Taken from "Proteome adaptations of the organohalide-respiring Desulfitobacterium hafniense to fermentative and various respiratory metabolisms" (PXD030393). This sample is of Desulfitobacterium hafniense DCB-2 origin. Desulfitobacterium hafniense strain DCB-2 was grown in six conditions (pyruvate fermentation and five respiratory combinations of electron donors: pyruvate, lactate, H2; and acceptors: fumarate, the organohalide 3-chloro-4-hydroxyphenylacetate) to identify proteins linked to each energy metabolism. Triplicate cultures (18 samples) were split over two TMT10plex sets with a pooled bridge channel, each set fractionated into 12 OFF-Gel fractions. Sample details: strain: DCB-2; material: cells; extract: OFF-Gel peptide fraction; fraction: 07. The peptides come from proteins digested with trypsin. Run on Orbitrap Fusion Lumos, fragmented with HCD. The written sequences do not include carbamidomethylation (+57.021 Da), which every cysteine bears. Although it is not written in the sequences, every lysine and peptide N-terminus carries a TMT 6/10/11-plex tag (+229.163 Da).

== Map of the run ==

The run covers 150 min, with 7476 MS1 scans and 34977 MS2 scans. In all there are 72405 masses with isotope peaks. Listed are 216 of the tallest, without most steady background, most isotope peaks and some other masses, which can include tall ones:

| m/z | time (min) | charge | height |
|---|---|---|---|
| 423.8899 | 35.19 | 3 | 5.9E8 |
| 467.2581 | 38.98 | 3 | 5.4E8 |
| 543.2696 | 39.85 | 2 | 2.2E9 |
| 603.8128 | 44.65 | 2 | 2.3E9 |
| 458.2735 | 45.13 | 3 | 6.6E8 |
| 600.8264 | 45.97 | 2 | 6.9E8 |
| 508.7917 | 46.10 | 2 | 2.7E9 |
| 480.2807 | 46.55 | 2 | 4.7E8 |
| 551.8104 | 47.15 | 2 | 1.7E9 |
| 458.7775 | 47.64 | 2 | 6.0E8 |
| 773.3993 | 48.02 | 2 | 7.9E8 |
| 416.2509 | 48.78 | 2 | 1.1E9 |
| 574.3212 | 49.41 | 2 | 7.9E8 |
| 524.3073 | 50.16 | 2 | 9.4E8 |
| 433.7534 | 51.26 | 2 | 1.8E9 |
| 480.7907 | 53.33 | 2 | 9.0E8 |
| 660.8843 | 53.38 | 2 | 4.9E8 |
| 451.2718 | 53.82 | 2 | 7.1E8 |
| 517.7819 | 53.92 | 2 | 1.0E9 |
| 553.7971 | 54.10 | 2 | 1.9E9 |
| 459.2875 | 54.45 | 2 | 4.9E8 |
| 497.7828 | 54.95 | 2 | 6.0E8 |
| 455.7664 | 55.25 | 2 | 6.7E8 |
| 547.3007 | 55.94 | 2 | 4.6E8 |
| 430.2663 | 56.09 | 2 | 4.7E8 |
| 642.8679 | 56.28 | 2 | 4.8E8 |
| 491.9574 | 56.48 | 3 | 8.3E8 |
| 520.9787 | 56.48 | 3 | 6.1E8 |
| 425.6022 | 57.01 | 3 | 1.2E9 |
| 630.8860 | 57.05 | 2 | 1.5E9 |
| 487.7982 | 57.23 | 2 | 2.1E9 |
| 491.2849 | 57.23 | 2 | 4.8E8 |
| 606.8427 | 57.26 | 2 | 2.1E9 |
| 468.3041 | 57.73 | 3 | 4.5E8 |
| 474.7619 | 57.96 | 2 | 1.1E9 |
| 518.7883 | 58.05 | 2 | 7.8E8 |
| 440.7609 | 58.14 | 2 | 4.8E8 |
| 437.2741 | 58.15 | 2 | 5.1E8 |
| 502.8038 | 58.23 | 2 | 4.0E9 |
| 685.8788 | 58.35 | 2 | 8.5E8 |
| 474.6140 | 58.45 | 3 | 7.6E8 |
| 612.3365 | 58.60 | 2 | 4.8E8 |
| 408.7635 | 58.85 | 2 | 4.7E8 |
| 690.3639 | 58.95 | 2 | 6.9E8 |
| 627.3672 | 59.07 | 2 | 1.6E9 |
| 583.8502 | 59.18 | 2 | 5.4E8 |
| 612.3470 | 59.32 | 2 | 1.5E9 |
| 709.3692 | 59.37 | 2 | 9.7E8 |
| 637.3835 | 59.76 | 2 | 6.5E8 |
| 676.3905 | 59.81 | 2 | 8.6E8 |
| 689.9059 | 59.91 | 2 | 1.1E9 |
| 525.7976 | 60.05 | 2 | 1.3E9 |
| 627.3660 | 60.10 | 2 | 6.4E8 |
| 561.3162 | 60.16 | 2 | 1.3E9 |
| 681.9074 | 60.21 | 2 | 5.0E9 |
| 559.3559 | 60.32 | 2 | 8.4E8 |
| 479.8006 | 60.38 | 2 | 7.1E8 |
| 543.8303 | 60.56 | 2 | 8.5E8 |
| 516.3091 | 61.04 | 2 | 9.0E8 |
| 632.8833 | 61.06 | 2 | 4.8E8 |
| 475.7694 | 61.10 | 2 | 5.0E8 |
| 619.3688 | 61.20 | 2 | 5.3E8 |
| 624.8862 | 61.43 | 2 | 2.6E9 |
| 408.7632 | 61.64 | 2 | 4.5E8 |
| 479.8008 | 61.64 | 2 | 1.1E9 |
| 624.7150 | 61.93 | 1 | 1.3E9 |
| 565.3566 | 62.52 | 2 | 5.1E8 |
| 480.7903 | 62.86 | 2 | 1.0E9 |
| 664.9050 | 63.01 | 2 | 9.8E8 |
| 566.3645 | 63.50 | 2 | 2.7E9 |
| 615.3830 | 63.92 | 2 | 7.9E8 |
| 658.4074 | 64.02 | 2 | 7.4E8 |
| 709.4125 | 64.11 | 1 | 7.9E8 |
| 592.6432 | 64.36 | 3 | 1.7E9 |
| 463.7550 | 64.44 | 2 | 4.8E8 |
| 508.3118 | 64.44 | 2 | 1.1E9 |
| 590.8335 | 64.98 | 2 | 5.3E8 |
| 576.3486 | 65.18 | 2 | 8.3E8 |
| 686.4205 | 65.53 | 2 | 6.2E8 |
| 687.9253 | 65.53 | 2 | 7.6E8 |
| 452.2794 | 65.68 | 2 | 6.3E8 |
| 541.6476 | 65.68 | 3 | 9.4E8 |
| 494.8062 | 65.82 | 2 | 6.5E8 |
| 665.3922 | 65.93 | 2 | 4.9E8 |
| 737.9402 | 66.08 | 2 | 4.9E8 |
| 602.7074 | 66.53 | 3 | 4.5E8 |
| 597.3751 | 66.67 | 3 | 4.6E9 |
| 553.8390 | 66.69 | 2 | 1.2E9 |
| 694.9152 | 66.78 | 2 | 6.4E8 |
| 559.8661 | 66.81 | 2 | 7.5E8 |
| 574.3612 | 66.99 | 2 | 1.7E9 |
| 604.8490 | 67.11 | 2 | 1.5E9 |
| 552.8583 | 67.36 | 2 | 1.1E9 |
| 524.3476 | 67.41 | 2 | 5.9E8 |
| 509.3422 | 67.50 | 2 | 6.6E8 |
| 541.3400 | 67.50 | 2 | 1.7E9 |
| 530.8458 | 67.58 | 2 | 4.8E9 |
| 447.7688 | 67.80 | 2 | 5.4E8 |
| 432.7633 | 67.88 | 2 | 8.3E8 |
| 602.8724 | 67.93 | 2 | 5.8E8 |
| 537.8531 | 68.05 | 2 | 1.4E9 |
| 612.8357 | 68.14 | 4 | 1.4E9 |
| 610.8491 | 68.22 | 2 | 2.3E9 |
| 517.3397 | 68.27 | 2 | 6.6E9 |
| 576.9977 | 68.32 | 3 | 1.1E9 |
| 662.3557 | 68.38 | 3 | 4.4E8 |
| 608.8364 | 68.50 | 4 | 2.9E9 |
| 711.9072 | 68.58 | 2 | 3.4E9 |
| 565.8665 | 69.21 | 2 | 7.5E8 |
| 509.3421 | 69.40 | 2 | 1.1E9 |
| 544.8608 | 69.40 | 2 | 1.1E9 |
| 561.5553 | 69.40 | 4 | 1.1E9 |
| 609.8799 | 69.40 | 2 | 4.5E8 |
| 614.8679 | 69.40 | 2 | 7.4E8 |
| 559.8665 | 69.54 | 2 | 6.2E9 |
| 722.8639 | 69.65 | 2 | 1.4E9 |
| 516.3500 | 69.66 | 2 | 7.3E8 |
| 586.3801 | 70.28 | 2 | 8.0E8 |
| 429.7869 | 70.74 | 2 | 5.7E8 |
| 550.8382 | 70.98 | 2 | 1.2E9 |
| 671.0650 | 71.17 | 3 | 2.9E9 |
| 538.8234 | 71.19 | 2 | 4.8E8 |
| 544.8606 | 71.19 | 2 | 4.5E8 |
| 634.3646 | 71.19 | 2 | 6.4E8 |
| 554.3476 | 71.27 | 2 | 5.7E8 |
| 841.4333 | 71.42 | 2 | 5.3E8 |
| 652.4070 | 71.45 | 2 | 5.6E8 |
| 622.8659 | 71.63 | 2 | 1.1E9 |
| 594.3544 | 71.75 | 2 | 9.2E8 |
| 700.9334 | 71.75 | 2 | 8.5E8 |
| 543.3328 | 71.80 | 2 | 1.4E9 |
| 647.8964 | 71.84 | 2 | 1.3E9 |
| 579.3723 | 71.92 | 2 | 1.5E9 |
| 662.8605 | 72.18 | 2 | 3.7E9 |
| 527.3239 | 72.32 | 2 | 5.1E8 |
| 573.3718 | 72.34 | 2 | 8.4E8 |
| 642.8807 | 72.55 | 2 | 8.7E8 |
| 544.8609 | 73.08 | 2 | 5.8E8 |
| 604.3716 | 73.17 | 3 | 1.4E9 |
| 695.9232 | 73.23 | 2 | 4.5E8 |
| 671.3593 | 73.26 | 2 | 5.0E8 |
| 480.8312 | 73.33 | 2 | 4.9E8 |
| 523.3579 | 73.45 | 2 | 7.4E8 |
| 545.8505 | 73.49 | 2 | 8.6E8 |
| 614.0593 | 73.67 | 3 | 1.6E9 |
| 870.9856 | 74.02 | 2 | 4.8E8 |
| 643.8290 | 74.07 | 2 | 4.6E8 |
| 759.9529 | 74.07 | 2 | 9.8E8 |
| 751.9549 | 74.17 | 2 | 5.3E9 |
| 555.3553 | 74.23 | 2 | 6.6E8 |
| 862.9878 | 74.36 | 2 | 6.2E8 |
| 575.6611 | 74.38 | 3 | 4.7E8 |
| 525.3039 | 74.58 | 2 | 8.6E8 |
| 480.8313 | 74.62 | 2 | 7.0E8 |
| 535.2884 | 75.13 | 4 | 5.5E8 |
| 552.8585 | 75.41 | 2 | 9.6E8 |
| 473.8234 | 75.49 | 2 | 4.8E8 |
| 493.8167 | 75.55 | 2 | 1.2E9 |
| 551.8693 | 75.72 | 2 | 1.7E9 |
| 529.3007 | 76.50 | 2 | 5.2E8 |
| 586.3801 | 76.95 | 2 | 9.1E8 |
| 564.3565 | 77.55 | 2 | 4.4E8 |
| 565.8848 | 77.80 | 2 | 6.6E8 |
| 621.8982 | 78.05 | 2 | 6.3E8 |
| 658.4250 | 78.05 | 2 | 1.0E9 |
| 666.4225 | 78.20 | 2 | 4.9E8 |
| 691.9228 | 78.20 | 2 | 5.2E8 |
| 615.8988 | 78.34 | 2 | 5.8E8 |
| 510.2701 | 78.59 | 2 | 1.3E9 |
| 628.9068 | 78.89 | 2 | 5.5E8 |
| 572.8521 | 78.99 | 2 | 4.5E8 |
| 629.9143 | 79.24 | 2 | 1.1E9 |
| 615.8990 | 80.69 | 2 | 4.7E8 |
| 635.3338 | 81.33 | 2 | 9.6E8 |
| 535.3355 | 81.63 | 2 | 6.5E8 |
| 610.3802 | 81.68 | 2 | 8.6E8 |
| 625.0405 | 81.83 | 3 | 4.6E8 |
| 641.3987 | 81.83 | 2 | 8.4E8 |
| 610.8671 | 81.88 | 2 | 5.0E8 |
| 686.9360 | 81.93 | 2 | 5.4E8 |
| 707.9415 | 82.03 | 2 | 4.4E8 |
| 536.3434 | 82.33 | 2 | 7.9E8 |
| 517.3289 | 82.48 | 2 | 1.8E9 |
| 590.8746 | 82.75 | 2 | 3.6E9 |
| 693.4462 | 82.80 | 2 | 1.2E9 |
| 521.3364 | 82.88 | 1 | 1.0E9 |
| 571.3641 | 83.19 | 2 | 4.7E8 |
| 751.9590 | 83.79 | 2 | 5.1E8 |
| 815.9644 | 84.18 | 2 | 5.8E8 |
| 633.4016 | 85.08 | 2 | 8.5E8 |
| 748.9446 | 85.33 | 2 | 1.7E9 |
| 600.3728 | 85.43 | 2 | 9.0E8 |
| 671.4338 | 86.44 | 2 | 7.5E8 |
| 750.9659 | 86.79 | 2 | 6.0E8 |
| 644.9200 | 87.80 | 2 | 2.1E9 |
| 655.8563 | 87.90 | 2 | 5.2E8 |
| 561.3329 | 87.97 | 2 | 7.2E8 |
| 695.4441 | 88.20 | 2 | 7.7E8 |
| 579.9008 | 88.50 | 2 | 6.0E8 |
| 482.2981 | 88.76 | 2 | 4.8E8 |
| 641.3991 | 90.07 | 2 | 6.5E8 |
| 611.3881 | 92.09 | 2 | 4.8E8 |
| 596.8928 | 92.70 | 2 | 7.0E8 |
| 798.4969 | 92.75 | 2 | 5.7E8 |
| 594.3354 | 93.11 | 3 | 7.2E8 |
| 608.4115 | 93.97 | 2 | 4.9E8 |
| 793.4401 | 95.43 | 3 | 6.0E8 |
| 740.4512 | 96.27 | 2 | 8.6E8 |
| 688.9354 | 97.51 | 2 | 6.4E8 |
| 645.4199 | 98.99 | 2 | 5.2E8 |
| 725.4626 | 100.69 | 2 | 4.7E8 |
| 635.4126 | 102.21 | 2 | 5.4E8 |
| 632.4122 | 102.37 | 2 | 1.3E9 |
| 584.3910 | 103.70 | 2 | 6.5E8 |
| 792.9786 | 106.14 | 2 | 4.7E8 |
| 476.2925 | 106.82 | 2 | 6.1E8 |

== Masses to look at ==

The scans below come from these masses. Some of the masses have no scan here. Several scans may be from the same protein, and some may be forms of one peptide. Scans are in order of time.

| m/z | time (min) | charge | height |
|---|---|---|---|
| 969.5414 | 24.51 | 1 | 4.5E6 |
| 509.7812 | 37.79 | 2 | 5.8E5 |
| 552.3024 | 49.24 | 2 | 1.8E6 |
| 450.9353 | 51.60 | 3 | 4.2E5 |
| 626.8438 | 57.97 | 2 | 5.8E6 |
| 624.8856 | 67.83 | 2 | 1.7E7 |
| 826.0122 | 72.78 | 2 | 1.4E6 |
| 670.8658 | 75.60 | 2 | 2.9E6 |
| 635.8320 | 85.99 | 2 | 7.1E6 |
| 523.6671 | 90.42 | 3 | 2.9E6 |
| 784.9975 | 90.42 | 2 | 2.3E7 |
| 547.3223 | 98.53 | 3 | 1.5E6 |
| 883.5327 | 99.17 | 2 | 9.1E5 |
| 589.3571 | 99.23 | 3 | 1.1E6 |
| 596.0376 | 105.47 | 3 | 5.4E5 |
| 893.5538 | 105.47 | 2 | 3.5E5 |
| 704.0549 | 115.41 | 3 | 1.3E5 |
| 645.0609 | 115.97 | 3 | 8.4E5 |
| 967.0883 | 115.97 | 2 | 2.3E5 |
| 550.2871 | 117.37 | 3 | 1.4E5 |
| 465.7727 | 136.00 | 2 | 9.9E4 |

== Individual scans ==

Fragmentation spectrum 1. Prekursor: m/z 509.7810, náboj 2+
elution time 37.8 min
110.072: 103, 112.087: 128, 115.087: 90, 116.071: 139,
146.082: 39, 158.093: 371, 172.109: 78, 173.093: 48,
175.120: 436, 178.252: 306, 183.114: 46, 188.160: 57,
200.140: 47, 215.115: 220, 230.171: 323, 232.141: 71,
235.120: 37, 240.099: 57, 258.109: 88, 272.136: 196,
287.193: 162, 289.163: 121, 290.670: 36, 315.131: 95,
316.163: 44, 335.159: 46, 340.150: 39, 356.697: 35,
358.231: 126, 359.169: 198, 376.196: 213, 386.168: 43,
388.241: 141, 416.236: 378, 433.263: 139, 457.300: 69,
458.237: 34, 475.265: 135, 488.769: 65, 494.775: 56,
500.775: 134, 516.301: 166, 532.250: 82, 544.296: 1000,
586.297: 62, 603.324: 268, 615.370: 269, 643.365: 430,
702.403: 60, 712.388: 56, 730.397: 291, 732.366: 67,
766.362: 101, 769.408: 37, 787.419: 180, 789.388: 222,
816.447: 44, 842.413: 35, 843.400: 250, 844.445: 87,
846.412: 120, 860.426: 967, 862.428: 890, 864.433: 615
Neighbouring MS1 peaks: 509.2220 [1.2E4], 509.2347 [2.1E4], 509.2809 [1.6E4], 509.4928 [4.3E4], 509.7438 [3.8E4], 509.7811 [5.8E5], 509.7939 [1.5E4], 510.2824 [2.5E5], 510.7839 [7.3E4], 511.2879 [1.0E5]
Identified fragments:
m/z 112.087: imm. R-NH3
m/z 158.093: y1-NH3
m/z 175.120: y1
m/z 215.115: y2-NH3
m/z 230.171: intact tag
m/z 232.141: y2
m/z 240.099: internal-EQ-H2O
m/z 258.109: internal-EQ
m/z 272.136: y3-NH3
m/z 287.193: b1
m/z 289.163: y3
m/z 359.169: y4-NH3
m/z 376.196: y4
m/z 388.241: a2
m/z 416.236: b2
m/z 458.237: y5-NH3
m/z 475.265: y5
m/z 500.775: precursor-H2O^2
m/z 516.301: a3
m/z 544.296: b3
m/z 586.297: y6-NH3
m/z 603.324: y6
m/z 615.370: a4
m/z 643.365: b4
m/z 702.403: a5
m/z 712.388: b5-H2O
m/z 730.397: b5
m/z 732.366: y7
m/z 769.408: b6-H2O
m/z 787.419: b6
m/z 816.447: a7
m/z 844.445: b7
Best match: GEQVSGGR - very high
Protein: Ribonuclease 3 (rnc, B8FRR9)

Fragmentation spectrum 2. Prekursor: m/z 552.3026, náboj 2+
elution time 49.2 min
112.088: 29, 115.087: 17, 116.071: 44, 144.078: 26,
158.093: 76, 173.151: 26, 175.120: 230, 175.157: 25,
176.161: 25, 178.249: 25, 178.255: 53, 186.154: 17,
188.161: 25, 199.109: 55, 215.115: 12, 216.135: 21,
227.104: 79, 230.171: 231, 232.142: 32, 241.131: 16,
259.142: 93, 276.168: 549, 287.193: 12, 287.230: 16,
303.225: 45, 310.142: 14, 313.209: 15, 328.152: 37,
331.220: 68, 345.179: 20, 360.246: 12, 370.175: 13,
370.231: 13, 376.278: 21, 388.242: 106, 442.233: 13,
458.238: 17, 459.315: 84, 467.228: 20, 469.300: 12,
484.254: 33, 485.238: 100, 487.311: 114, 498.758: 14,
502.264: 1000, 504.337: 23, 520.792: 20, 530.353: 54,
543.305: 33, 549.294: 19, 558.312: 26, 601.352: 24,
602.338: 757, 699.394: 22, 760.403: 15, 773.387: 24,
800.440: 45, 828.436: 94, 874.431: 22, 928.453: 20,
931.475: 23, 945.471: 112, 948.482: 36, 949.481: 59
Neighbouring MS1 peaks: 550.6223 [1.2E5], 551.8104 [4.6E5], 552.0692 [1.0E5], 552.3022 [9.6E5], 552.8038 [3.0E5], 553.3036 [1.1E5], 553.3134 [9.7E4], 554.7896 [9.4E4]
Identified fragments:
m/z 112.088: imm. R-NH3
m/z 158.093: y1-NH3
m/z 175.120: y1
m/z 199.109: internal-PE-CO
m/z 227.104: internal-PE
m/z 230.171: intact tag
m/z 259.142: y2-NH3
m/z 276.168: y2
m/z 303.225: a1
m/z 310.142: internal-PET-H2O
m/z 328.152: internal-PET
m/z 331.220: b1
m/z 360.246: a2
m/z 370.231: b2-H2O
m/z 388.242: b2
m/z 459.315: a3
m/z 469.300: b3-H2O
m/z 484.254: y4-H2O
m/z 485.238: y4-NH3
m/z 487.311: b3
m/z 502.264: y4
m/z 602.338: b4
m/z 699.394: b5
m/z 773.387: y7
m/z 800.440: a6
m/z 828.436: b6
Best match: TGVN(deam)PETR - very high
Protein: Small ribosomal subunit protein uS13 (rpsM, B8G1Z1)

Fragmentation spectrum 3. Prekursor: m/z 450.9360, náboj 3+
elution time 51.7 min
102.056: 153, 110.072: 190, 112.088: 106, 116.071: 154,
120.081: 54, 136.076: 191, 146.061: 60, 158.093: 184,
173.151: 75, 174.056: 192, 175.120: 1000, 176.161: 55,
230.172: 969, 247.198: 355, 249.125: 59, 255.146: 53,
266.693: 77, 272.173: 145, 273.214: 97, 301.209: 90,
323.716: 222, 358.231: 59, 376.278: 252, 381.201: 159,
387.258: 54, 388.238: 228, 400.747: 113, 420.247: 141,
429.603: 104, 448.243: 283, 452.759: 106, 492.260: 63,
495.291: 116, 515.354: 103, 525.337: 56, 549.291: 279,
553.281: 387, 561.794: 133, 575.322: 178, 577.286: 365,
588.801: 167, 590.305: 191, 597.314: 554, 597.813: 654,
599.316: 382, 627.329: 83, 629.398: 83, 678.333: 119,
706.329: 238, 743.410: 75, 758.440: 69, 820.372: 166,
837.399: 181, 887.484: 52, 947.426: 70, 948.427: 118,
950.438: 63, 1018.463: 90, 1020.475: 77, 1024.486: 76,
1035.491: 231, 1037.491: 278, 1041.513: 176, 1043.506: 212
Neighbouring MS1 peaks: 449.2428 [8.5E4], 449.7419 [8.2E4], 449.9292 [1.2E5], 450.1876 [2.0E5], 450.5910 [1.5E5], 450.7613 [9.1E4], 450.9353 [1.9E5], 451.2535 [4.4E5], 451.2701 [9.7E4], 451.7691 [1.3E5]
Identified fragments: no assignments
Best match: unassigned

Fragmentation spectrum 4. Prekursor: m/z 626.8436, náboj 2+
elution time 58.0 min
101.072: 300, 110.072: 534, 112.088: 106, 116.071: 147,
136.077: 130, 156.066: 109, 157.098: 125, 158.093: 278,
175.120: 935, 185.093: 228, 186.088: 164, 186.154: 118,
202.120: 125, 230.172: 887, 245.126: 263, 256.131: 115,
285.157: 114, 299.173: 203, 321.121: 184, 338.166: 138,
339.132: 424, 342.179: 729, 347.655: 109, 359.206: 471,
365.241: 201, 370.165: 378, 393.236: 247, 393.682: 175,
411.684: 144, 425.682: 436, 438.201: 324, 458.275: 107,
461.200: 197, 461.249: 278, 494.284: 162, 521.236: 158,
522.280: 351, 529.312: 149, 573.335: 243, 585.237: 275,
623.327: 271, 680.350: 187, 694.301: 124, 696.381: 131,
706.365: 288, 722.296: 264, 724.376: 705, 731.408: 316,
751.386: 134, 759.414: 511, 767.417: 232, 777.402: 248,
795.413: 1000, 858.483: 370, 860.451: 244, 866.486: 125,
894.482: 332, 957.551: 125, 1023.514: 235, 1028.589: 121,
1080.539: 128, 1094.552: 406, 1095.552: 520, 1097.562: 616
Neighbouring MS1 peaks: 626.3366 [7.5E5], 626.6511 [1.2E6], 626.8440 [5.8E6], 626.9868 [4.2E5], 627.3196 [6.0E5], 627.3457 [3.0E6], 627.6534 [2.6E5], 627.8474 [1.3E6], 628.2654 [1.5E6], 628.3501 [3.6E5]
Identified fragments:
m/z 112.088: imm. R-NH3
m/z 136.077: imm. Y
m/z 157.098: internal-PS-CO
m/z 158.093: y1-NH3
m/z 175.120: y1
m/z 185.093: internal-PS
m/z 230.172: intact tag
m/z 245.126: y2-NH3
m/z 342.179: y3-NH3
m/z 359.206: y3
m/z 365.241: a1
m/z 393.236: b1
m/z 458.275: y4
m/z 494.284: a2
m/z 522.280: b2
m/z 529.312: y5
m/z 623.327: b3
m/z 696.381: a4
m/z 706.365: b4-H2O
m/z 724.376: b4
m/z 731.408: y7
m/z 767.417: a5
m/z 777.402: b5-H2O
m/z 795.413: b5
m/z 860.451: y8
m/z 866.486: a6
m/z 894.482: b6
Best match: YETTAVPSR - very high
Protein: ATP-dependent endonuclease of the OLD family-like protein (Dhaf_0640, B8FV59)

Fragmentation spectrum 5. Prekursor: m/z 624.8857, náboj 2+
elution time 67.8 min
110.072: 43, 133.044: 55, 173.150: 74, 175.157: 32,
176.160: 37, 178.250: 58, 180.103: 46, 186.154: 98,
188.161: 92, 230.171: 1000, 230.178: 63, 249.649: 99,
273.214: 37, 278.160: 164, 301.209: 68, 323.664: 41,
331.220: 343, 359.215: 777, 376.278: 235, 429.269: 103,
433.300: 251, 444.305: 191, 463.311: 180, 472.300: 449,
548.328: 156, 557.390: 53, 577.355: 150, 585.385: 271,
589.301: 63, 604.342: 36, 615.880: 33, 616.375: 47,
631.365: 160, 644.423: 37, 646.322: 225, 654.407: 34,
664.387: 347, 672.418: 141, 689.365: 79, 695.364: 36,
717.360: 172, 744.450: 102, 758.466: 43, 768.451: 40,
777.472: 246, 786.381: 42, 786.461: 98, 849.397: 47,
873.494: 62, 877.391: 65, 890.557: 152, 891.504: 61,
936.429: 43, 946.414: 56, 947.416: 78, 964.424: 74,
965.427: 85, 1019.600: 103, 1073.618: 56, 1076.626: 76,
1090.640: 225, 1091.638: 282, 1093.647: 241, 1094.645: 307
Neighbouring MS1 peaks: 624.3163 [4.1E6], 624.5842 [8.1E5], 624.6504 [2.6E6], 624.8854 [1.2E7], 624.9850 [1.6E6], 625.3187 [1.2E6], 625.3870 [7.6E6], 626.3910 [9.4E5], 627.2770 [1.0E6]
Identified fragments:
m/z 230.171: intact tag
m/z 331.220: a1
m/z 359.215: b1
m/z 376.278: y1
m/z 444.305: a2
m/z 463.311: y2
m/z 472.300: b2
m/z 557.390: a3
m/z 577.355: y3
m/z 585.385: b3
m/z 615.880: precursor-H2O^2
m/z 616.375: precursor-NH3^2
m/z 644.423: a4
m/z 654.407: b4-H2O
m/z 664.387: y4
m/z 672.418: b4
m/z 758.466: a5
m/z 768.451: b5-H2O
m/z 777.472: y5
m/z 786.461: b5
m/z 873.494: b6
m/z 890.557: y6
Best match: EILSNSK - very high
Protein: AAA ATPase (Dhaf_0648, B8FVS7)
Looks chimeric with: AQCGACSVIM(ox)DGK (3+), giving b2 429.269, y2 433.300, y3 548.328, b3 589.301, b4 646.322, y4 695.364, b5 717.360, b6 877.391, b7 964.424

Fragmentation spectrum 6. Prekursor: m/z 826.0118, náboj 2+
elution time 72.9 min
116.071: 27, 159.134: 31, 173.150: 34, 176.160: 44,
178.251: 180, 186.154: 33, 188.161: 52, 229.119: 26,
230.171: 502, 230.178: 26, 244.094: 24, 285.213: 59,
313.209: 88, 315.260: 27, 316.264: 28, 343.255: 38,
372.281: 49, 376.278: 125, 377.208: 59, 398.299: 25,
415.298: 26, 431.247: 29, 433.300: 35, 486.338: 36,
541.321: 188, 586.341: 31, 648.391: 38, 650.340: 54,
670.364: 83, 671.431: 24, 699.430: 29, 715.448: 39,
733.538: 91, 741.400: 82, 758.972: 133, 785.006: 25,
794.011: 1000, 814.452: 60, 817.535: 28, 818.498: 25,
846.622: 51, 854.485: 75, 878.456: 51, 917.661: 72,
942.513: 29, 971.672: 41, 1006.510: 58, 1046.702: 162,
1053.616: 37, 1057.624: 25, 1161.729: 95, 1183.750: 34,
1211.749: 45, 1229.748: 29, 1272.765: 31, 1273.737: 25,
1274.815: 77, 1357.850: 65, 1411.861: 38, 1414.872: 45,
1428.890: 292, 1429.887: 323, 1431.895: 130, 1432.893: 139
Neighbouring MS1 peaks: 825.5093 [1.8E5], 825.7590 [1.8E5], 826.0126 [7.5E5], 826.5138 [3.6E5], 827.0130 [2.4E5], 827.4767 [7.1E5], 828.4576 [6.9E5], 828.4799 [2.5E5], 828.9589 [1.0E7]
Identified fragments:
m/z 230.171: intact tag
m/z 376.278: y1
m/z 377.208: b1
m/z 541.321: b3-CH4SO
m/z 670.364: b4-CH4SO
m/z 733.538: y2
m/z 741.400: b5-CH4SO
m/z 794.011: precursor-CH4SO^2
m/z 846.622: y3
m/z 854.485: b6-CH4SO
m/z 917.661: y4
m/z 1046.702: y5
m/z 1161.729: y6
m/z 1211.749: b7-CH4SO
m/z 1274.815: y7
Best match: M(ox)LDEALKK - high
Protein: Ribosomal protein L7AE family protein (Dhaf_0416, B8G1W0)

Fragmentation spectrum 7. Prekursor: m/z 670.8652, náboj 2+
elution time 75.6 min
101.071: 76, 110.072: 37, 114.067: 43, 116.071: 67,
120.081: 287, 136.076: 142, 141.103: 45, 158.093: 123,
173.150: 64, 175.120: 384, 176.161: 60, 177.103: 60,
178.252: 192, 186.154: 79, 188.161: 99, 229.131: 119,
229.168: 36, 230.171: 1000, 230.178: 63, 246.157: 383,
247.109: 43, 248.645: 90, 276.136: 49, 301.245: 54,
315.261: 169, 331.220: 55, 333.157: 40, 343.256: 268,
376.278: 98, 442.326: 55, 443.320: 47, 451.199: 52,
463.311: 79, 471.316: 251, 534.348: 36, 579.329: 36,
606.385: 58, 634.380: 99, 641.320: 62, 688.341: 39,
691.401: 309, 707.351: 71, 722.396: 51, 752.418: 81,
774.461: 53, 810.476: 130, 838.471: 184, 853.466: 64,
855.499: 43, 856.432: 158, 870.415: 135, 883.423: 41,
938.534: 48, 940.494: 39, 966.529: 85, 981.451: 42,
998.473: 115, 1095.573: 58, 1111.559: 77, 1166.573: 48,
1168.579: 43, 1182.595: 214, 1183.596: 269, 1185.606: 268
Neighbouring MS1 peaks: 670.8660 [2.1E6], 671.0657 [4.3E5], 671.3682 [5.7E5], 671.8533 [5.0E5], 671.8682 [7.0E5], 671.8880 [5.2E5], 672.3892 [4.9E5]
Identified fragments:
m/z 101.071: imm. Q
m/z 120.081: imm. F
m/z 136.076: imm. Y
m/z 158.093: y1-NH3
m/z 175.120: y1
m/z 229.131: y2-NH3
m/z 230.171: intact tag
m/z 246.157: y2
m/z 276.136: internal-FQ
m/z 315.261: a1
m/z 333.157: internal-GFQ
m/z 343.256: b1
m/z 443.320: a2
m/z 471.316: b2
m/z 606.385: a3
m/z 634.380: b3
m/z 691.401: b4
m/z 707.351: y6
m/z 810.476: a5
m/z 838.471: b5
m/z 870.415: y7
m/z 938.534: a6
m/z 966.529: b6
m/z 981.451: y8-NH3
m/z 998.473: y8
m/z 1095.573: b7
Best match: LQYGFQEAR - very high
Protein: Ribonuclease 3 (rnc, B8FRR9)

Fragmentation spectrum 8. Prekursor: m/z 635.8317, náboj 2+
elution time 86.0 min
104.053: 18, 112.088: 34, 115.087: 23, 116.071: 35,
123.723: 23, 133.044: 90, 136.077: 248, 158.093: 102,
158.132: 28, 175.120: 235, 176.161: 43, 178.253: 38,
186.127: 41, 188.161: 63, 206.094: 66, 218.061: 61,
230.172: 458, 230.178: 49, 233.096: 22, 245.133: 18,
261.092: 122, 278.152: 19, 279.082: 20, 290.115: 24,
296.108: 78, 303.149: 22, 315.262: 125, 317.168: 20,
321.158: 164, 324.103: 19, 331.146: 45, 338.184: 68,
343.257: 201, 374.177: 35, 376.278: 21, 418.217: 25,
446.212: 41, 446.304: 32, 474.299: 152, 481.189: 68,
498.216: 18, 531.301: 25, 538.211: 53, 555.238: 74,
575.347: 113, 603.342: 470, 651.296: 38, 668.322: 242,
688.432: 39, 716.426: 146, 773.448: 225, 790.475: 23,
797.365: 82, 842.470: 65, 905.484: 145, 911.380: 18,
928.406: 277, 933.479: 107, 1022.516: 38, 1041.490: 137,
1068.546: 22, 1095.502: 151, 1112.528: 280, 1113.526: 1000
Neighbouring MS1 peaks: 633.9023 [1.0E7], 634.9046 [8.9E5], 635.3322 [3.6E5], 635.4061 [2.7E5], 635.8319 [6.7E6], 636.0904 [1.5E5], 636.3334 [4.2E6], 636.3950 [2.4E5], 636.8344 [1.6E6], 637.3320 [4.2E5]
Identified fragments:
m/z 104.053: imm. M
m/z 112.088: imm. R-NH3
m/z 133.044: imm. C(cam)
m/z 136.077: imm. Y
m/z 158.093: y1-NH3
m/z 175.120: y1
m/z 218.061: internal-GC
m/z 230.172: intact tag
m/z 233.096: internal-ME-CO
m/z 261.092: internal-ME
m/z 296.108: internal-CY-CO
m/z 315.262: a1
m/z 321.158: y2-NH3
m/z 324.103: internal-CY
m/z 331.146: internal-IGC
m/z 338.184: y2
m/z 343.257: b1
m/z 374.177: internal-MEI
m/z 446.304: a2
m/z 474.299: b2
m/z 481.189: y3-NH3
m/z 498.216: y3
m/z 538.211: y4-NH3
m/z 555.238: y4
m/z 575.347: a3
m/z 603.342: b3
m/z 651.296: y5-NH3
m/z 668.322: y5
m/z 688.432: a4
m/z 716.426: b4
m/z 773.448: b5
m/z 797.365: y6
m/z 905.484: a6
m/z 911.380: y7-NH3
m/z 928.406: y7
m/z 933.479: b6
Best match: LMEIGCYR - very high
Protein: Small ribosomal subunit protein uS13 (rpsM, B8G1Z1)

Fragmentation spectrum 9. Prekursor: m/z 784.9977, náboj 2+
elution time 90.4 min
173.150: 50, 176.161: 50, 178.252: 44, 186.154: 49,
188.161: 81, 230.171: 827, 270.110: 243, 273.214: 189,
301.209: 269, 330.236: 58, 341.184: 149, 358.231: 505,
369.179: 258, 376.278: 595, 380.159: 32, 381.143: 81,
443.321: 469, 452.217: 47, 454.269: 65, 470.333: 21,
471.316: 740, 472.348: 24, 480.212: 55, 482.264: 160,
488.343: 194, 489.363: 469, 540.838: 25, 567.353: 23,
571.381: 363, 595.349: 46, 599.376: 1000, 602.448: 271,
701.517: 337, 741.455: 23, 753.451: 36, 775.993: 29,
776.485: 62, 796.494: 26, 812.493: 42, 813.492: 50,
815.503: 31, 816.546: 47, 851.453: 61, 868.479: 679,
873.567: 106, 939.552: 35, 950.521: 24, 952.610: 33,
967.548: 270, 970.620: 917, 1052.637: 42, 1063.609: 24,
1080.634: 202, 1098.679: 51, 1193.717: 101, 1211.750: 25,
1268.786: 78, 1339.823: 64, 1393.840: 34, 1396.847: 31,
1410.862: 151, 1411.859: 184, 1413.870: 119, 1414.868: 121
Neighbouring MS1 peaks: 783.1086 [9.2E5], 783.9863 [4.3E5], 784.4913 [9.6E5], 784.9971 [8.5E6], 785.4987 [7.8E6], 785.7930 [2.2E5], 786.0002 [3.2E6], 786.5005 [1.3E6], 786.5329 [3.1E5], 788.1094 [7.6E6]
Identified fragments:
m/z 230.171: intact tag
m/z 270.110: internal-PGD
m/z 273.214: a1
m/z 301.209: b1
m/z 330.236: a2
m/z 358.231: b2
m/z 369.179: internal-PGDV
m/z 376.278: y1
m/z 443.321: a3
m/z 471.316: b3
m/z 482.264: internal-PGDVI
m/z 489.363: y2
m/z 540.838: y8-H2O^2
m/z 571.381: a4
m/z 595.349: internal-PGDVII
m/z 599.376: b4
m/z 602.448: y3
m/z 701.517: y4
m/z 753.451: b6
m/z 775.993: precursor-H2O^2
m/z 776.485: precursor-NH3^2
m/z 816.546: y5
m/z 851.453: b7-NH3
m/z 868.479: b7
m/z 873.567: y6
m/z 939.552: a8
m/z 950.521: b8-NH3
m/z 952.610: y7-H2O
m/z 967.548: b8
m/z 970.620: y7
m/z 1052.637: a9
m/z 1063.609: b9-NH3
m/z 1080.634: b9
m/z 1098.679: y8
m/z 1193.717: b10
m/z 1268.786: y10
Best match: AGLQPGDVIIK - very high
Protein: Carboxyl-terminal protease (Dhaf_4739, B8FYY2)

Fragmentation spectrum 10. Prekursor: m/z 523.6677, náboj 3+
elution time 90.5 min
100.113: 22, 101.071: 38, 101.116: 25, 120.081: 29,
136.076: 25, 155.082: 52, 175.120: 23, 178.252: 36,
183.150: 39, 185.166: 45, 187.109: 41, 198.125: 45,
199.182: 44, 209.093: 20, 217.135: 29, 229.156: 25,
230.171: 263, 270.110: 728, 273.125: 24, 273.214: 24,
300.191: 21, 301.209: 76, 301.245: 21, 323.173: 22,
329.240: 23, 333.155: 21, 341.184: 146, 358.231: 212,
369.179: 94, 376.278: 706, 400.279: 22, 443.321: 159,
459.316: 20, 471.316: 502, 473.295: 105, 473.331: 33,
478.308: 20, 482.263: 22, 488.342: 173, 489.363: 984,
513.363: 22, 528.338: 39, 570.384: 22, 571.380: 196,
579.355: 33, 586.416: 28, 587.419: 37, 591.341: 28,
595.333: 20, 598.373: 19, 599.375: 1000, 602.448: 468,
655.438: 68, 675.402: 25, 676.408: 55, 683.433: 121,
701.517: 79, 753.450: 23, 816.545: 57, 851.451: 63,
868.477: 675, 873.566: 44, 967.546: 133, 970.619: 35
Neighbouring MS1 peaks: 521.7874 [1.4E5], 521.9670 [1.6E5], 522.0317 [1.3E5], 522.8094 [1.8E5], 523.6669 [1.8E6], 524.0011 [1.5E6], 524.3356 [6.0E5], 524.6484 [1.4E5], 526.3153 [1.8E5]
The same neutral mass as scan 9, at another charge and at about the same time. Shared peaks include that scan's b8, y1, y2, y3, y4, y5, y6 and y7.
Identified fragments:
m/z 101.071: imm. Q
m/z 155.082: internal-PG
m/z 230.171: intact tag
m/z 270.110: internal-PGD
m/z 273.214: a1
m/z 301.209: b1
m/z 358.231: b2
m/z 369.179: internal-PGDV
m/z 376.278: y1
m/z 443.321: a3
m/z 471.316: b3
m/z 482.263: internal-PGDVI
m/z 489.363: y2
m/z 571.380: a4
m/z 599.375: b4
m/z 602.448: y3
m/z 701.517: y4
m/z 753.450: b6
m/z 816.545: y5
m/z 851.451: b7-NH3
m/z 868.477: b7
m/z 873.566: y6
m/z 967.546: b8
m/z 970.619: y7
Best match: AGLQPGDVIIK - very high
Protein: Carboxyl-terminal protease (Dhaf_4739, B8FYY2)

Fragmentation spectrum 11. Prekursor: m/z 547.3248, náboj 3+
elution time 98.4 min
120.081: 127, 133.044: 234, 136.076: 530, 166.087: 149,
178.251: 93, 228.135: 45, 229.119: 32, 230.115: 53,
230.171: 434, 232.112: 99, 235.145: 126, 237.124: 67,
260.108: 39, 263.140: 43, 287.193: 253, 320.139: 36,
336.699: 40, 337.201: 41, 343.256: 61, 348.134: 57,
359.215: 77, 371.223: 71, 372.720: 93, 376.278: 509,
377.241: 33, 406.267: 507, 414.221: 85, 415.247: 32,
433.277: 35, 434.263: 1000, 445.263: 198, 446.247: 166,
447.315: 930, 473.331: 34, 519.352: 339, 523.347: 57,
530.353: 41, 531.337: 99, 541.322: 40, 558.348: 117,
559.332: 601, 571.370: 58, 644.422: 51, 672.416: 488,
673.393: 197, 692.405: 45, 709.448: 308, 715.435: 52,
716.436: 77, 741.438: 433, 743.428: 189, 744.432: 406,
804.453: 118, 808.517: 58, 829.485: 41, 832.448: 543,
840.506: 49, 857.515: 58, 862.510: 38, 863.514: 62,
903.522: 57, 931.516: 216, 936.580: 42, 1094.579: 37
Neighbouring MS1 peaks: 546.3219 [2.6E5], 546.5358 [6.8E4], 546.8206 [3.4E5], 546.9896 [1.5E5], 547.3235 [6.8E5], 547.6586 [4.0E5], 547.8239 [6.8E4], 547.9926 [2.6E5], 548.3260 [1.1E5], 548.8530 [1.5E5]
Identified fragments:
m/z 133.044: imm. C(cam)
m/z 136.076: imm. Y
m/z 230.171: intact tag
m/z 232.112: internal-CV-CO
m/z 235.145: internal-VY-CO
m/z 260.108: internal-CV
m/z 263.140: internal-VY
m/z 359.215: b1
m/z 376.278: y1
m/z 446.247: b2
m/z 447.315: y2
m/z 531.337: a3
m/z 541.322: y7^2
m/z 559.332: b3
m/z 644.422: a4
m/z 672.416: b4
m/z 709.448: y4
m/z 804.453: a5
m/z 808.517: y5
m/z 832.448: b5
m/z 903.522: a6
m/z 931.516: b6
m/z 1094.579: b7
Best match: ESLICVYVAK - very high
Protein: Ribosomal protein L7AE family protein (Dhaf_0416, B8G1W0)

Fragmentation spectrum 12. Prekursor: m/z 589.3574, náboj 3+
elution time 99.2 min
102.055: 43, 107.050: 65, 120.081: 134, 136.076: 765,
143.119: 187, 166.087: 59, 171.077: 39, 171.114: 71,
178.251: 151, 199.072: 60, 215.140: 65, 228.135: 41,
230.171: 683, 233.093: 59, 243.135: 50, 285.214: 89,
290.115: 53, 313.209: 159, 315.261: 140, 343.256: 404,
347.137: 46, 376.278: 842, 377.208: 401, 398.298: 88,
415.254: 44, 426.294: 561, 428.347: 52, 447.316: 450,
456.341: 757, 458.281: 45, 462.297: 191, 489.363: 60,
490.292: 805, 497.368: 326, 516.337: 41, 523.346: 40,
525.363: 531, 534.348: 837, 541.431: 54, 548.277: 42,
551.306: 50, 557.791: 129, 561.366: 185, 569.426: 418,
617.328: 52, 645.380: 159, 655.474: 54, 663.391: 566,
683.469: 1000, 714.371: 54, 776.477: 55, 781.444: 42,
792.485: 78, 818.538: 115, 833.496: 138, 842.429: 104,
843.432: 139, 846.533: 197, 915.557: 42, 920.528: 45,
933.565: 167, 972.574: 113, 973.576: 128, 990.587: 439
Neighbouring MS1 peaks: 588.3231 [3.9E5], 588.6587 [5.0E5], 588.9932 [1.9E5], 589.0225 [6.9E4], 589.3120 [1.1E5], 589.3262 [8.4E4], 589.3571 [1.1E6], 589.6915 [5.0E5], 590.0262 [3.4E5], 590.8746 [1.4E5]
Identified fragments:
m/z 102.055: imm. E
m/z 136.076: imm. Y
m/z 143.119: internal-GL-CO
m/z 171.114: internal-GL
m/z 215.140: internal-LE-CO
m/z 228.135: internal-IN
m/z 230.171: intact tag
m/z 243.135: internal-LE
m/z 315.261: a1
m/z 343.256: b1
m/z 376.278: y1
m/z 428.347: a2
m/z 447.316: y2
m/z 456.341: b2
m/z 516.337: y3-H2O
m/z 534.348: y3
m/z 541.431: a3
m/z 569.426: b3
m/z 645.380: y4-H2O
m/z 655.474: a4
m/z 663.391: y4
m/z 683.469: b4
m/z 776.477: y5
m/z 818.538: a5
m/z 833.496: y6
m/z 846.533: b5
m/z 915.557: b6-H2O
m/z 920.528: y7
m/z 933.565: b6
m/z 972.574: b7-H2O
m/z 973.576: b7-H2O M+1
m/z 990.587: b7
Best match: IIINYSGLESAK - very high
Protein: Transcriptional regulator, GntR family with aminotransferase domain (Dhaf_1076, B8FZR2)

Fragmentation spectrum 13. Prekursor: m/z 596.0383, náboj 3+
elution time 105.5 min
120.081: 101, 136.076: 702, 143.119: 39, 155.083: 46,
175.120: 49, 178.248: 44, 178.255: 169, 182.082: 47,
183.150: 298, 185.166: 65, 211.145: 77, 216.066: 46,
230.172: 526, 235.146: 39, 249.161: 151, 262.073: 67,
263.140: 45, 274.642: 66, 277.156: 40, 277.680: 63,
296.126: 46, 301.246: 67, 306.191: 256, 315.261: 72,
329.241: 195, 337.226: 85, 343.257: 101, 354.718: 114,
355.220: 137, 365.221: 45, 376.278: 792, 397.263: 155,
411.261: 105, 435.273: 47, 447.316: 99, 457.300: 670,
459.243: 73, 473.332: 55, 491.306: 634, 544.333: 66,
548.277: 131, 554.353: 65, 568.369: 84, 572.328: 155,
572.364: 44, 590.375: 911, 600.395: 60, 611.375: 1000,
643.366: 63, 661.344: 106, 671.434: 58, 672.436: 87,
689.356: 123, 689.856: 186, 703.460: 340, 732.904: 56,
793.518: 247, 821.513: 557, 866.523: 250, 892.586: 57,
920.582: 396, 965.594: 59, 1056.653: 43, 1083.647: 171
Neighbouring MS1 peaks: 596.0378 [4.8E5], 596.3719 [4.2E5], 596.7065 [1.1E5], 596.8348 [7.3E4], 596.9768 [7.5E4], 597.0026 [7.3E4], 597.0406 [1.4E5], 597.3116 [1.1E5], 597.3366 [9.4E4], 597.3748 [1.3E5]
Identified fragments:
m/z 136.076: imm. Y
m/z 155.083: internal-PG
m/z 183.150: internal-PI-CO
m/z 211.145: internal-PI
m/z 230.172: intact tag
m/z 235.146: internal-VY-CO
m/z 249.161: internal-YI-CO
m/z 263.140: internal-VY
m/z 277.156: internal-YI
m/z 301.246: a1
m/z 329.241: b1
m/z 365.221: internal-PGPI
m/z 376.278: y1
m/z 457.300: b2
m/z 491.306: y2
m/z 554.353: b3
m/z 572.364: y3-H2O
m/z 590.375: y3
m/z 611.375: b4
m/z 703.460: y4
m/z 793.518: a6
m/z 821.513: b6
m/z 866.523: y5
m/z 892.586: a7
m/z 920.582: b7
m/z 965.594: y6
m/z 1083.647: b8
Best match: VQPGPIVYIVDK - very high
Protein: Carboxyl-terminal protease (Dhaf_4739, B8FYY2)

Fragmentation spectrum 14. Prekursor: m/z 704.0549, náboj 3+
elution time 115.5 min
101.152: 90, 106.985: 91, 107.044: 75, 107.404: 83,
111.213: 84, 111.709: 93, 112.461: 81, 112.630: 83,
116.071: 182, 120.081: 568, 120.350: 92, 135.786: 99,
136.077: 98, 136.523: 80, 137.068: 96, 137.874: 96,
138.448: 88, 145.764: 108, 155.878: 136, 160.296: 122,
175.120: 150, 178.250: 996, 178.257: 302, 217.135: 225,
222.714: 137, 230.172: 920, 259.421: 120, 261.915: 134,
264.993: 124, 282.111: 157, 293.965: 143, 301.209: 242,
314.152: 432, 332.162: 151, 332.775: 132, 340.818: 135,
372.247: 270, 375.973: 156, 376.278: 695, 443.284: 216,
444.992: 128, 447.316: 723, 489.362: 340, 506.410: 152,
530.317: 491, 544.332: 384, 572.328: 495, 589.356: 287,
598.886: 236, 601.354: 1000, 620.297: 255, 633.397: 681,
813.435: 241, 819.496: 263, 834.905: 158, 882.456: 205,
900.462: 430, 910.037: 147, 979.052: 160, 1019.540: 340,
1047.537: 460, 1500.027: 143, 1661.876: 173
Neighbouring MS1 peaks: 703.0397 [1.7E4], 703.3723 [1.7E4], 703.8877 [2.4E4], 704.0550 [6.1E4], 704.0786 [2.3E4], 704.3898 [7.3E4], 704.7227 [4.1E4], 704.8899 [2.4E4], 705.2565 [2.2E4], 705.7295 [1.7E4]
Identified fragments:
m/z 120.081: imm. F
m/z 230.172: intact tag
m/z 314.152: internal-SFP-H2O
m/z 332.162: internal-SFP
m/z 376.278: y1
m/z 447.316: y2
m/z 530.317: b3
m/z 601.354: b4
m/z 633.397: y3
m/z 813.435: b6
m/z 819.496: y5
m/z 882.456: b7-H2O
m/z 900.462: b7
m/z 1019.540: a8
m/z 1047.537: b8
Best match: NSVAPDSFPFSVWAK - very high
Protein: Transcriptional regulator, GntR family with aminotransferase domain (Dhaf_1076, B8FZR2)

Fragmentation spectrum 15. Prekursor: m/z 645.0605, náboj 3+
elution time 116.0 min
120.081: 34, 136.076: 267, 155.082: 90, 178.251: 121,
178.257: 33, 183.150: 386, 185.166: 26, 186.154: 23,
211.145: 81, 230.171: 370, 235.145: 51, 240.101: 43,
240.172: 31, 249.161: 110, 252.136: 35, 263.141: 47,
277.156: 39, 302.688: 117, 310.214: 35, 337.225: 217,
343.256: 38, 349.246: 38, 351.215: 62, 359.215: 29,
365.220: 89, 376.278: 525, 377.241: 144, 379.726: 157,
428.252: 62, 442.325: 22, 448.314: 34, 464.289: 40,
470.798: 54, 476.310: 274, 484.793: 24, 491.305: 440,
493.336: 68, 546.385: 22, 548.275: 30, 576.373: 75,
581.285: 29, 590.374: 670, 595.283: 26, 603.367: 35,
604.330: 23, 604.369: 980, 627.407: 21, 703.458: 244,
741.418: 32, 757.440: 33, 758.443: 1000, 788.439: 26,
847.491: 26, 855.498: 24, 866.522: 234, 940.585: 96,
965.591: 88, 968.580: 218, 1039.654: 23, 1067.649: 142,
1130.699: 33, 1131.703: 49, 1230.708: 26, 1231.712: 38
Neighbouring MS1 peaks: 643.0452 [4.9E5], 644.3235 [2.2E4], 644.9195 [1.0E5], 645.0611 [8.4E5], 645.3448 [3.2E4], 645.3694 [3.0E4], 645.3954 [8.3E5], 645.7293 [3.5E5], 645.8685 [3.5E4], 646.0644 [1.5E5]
Relative to scan 13, this peptide measures about 147.07 Da heavier. Shared peaks include that scan's y1, y2, y3, y4, y5 and y6. Shifted by that mass: that scan's b1 to 476.310 (b2 here), b2 to 604.369 (b3 here), b4 to 758.443 (b5 here), b6 to 968.580 (b7 here), b7 to 1067.649 (b8 here).
Identified fragments:
m/z 120.081: imm. F
m/z 136.076: imm. Y
m/z 155.082: internal-PG
m/z 183.150: internal-PI-CO
m/z 211.145: internal-PI
m/z 230.171: intact tag
m/z 235.145: internal-VY-CO
m/z 249.161: internal-YI-CO
m/z 252.136: internal-PGP
m/z 263.141: internal-VY
m/z 277.156: internal-YI
m/z 310.214: internal-PIV
m/z 349.246: a1
m/z 365.220: internal-PGPI
m/z 376.278: y1
m/z 377.241: b1
m/z 448.314: a2
m/z 464.289: internal-PGPIV
m/z 476.310: b2
m/z 491.305: y2
m/z 576.373: a3
m/z 590.374: y3
m/z 604.369: b3
m/z 703.458: y4
m/z 741.418: b5-NH3
m/z 758.443: b5
m/z 855.498: b6
m/z 866.522: y5
m/z 940.585: a7
m/z 965.591: y6
m/z 968.580: b7
m/z 1039.654: a8
m/z 1067.649: b8
m/z 1230.708: b9
m/z 1231.712: b9 M+1
Best match: FVQPGPIVYIVDK - very high
Protein: Carboxyl-terminal protease (Dhaf_4739, B8FYY2)

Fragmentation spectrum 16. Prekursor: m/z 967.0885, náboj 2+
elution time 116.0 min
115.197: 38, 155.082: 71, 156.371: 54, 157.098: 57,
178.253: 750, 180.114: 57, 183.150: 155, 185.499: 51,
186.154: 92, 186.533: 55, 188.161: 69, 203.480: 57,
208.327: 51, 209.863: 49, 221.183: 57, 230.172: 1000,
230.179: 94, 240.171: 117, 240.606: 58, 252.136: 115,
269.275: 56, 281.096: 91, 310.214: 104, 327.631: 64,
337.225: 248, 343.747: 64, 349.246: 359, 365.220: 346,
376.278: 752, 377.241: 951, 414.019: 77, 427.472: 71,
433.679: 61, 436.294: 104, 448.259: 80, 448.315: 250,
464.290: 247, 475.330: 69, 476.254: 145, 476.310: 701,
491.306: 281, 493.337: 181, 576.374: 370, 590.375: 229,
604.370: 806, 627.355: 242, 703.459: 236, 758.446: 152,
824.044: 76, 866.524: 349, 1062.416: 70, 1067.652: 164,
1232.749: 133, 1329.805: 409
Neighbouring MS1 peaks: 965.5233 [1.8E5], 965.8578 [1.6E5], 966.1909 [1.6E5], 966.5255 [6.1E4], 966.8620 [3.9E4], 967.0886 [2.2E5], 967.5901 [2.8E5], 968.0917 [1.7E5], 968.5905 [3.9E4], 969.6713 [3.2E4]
Same neutral mass as scan 15, at another charge and at about the same time. Shared peaks include scan 15's b3, b5, b8, y1, y2, y3, y4 and y5.
Identified fragments:
m/z 155.082: internal-PG
m/z 230.172: intact tag
m/z 252.136: internal-PGP
m/z 310.214: internal-PIV
m/z 349.246: a1
m/z 365.220: internal-PGPI
m/z 376.278: y1
m/z 377.241: b1
m/z 448.315: a2
m/z 464.290: internal-PGPIV
m/z 476.310: b2
m/z 491.306: y2
m/z 576.374: a3
m/z 590.375: y3
m/z 604.370: b3
m/z 627.355: internal-PGPIVY
m/z 703.459: y4
m/z 758.446: b5
m/z 866.524: y5
m/z 1067.652: b8
m/z 1232.749: y9
m/z 1329.805: y10
Best match: FVQPGPIVYIVDK - very high
Protein: Carboxyl-terminal protease (Dhaf_4739, B8FYY2)

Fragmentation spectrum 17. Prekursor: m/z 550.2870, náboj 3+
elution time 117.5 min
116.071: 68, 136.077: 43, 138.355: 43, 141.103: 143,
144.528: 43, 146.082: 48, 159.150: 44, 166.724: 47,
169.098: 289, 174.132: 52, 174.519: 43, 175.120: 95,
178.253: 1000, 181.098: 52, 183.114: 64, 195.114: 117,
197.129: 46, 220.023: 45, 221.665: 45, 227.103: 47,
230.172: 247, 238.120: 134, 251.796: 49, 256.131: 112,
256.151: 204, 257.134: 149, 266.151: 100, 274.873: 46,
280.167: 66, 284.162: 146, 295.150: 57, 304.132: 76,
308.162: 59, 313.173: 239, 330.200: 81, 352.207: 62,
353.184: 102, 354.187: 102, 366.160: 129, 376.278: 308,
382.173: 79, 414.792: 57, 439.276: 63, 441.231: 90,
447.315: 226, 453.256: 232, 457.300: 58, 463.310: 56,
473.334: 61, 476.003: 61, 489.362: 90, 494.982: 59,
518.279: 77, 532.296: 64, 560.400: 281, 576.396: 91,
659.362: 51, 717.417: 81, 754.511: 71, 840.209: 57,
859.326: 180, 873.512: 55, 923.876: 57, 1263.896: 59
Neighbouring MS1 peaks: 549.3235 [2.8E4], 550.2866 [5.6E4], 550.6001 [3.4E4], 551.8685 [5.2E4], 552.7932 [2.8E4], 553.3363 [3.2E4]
Identified fragments: no assignments
Best match: not identified

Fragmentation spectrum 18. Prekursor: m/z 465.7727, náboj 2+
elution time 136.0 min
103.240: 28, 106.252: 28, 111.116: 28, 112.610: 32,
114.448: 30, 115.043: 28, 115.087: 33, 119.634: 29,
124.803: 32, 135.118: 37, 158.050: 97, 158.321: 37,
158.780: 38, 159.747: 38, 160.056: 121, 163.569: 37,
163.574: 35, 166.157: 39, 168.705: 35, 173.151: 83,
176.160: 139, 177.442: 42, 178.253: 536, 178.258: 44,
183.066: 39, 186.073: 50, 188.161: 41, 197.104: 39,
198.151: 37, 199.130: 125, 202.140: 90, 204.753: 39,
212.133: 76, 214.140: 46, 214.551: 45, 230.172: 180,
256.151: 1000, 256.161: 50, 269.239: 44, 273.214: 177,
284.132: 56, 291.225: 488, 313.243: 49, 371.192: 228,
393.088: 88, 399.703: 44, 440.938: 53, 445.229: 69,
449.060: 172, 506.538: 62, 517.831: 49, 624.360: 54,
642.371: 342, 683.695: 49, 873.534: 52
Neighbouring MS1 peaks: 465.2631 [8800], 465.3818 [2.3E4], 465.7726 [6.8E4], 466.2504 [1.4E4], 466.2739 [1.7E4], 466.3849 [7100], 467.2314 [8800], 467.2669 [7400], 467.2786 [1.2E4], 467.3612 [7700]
Identified fragments: no assignments
Best match: unidentified

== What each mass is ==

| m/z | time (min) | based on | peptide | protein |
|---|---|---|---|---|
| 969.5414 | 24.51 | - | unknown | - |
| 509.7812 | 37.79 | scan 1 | GEQVSGGR | rnc |
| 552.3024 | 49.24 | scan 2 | TGVN(deam)PETR | rpsM |
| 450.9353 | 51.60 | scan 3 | unknown | - |
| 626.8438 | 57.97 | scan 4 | YETTAVPSR | ATP-dependent endonuclease of the OLD family-like protein (B8FV59) |
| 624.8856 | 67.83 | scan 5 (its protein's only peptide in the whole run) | EILSNSK | AAA ATPase (B8FVS7) (rests on one peptide) |
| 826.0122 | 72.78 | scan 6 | M(ox)LDEALKK | Ribosomal protein L7AE family protein (B8G1W0) |
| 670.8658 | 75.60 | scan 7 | LQYGFQEAR | rnc |
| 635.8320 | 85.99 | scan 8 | LMEIGCYR | rpsM |
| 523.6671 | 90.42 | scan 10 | AGLQPGDVIIK | Carboxyl-terminal protease (B8FYY2) |
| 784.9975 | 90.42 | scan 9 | AGLQPGDVIIK | Carboxyl-terminal protease (B8FYY2) |
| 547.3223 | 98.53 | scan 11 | ESLICVYVAK | Ribosomal protein L7AE family protein (B8G1W0) |
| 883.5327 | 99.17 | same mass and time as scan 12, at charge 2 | IIINYSGLESAK | Transcriptional regulator, GntR family with aminotransferase domain (B8FZR2) |
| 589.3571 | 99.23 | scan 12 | IIINYSGLESAK | Transcriptional regulator, GntR family with aminotransferase domain (B8FZR2) |
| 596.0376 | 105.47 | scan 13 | VQPGPIVYIVDK | Carboxyl-terminal protease (B8FYY2) |
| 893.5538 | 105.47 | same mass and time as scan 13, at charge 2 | VQPGPIVYIVDK | Carboxyl-terminal protease (B8FYY2) |
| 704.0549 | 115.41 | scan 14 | NSVAPDSFPFSVWAK | Transcriptional regulator, GntR family with aminotransferase domain (B8FZR2) |
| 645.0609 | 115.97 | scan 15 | FVQPGPIVYIVDK | Carboxyl-terminal protease (B8FYY2) |
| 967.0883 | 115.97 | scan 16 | FVQPGPIVYIVDK | Carboxyl-terminal protease (B8FYY2) |
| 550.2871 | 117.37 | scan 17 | unknown | - |
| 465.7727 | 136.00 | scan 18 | unknown | - |

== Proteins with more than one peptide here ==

- Scans 1 and 7: 2 peptides of Ribonuclease 3 (rnc, B8FRR9). These scans cover residues 135-142 and 161-169 of its 262 residues.
- Scans 2 and 8: 2 peptides of Small ribosomal subunit protein uS13 (rpsM, B8G1Z1). These scans cover residues 37-44 and 81-88 of its 123 residues.
- Scans 6 and 11: 2 peptides of Ribosomal protein L7AE family protein (Dhaf_0416, B8G1W0). These scans cover residues 1-8 and 26-35 of its 83 residues.
- Scans 9, 10, 13, 15 and 16: 3 peptides of Carboxyl-terminal protease (Dhaf_4739, B8FYY2). These scans cover residues 129-139 and 256-268 of its 395 residues.
- Scans 12 and 14: 2 peptides of Transcriptional regulator, GntR family with aminotransferase domain (Dhaf_1076, B8FZR2). These scans cover residues 111-125 and 442-453 of its 472 residues.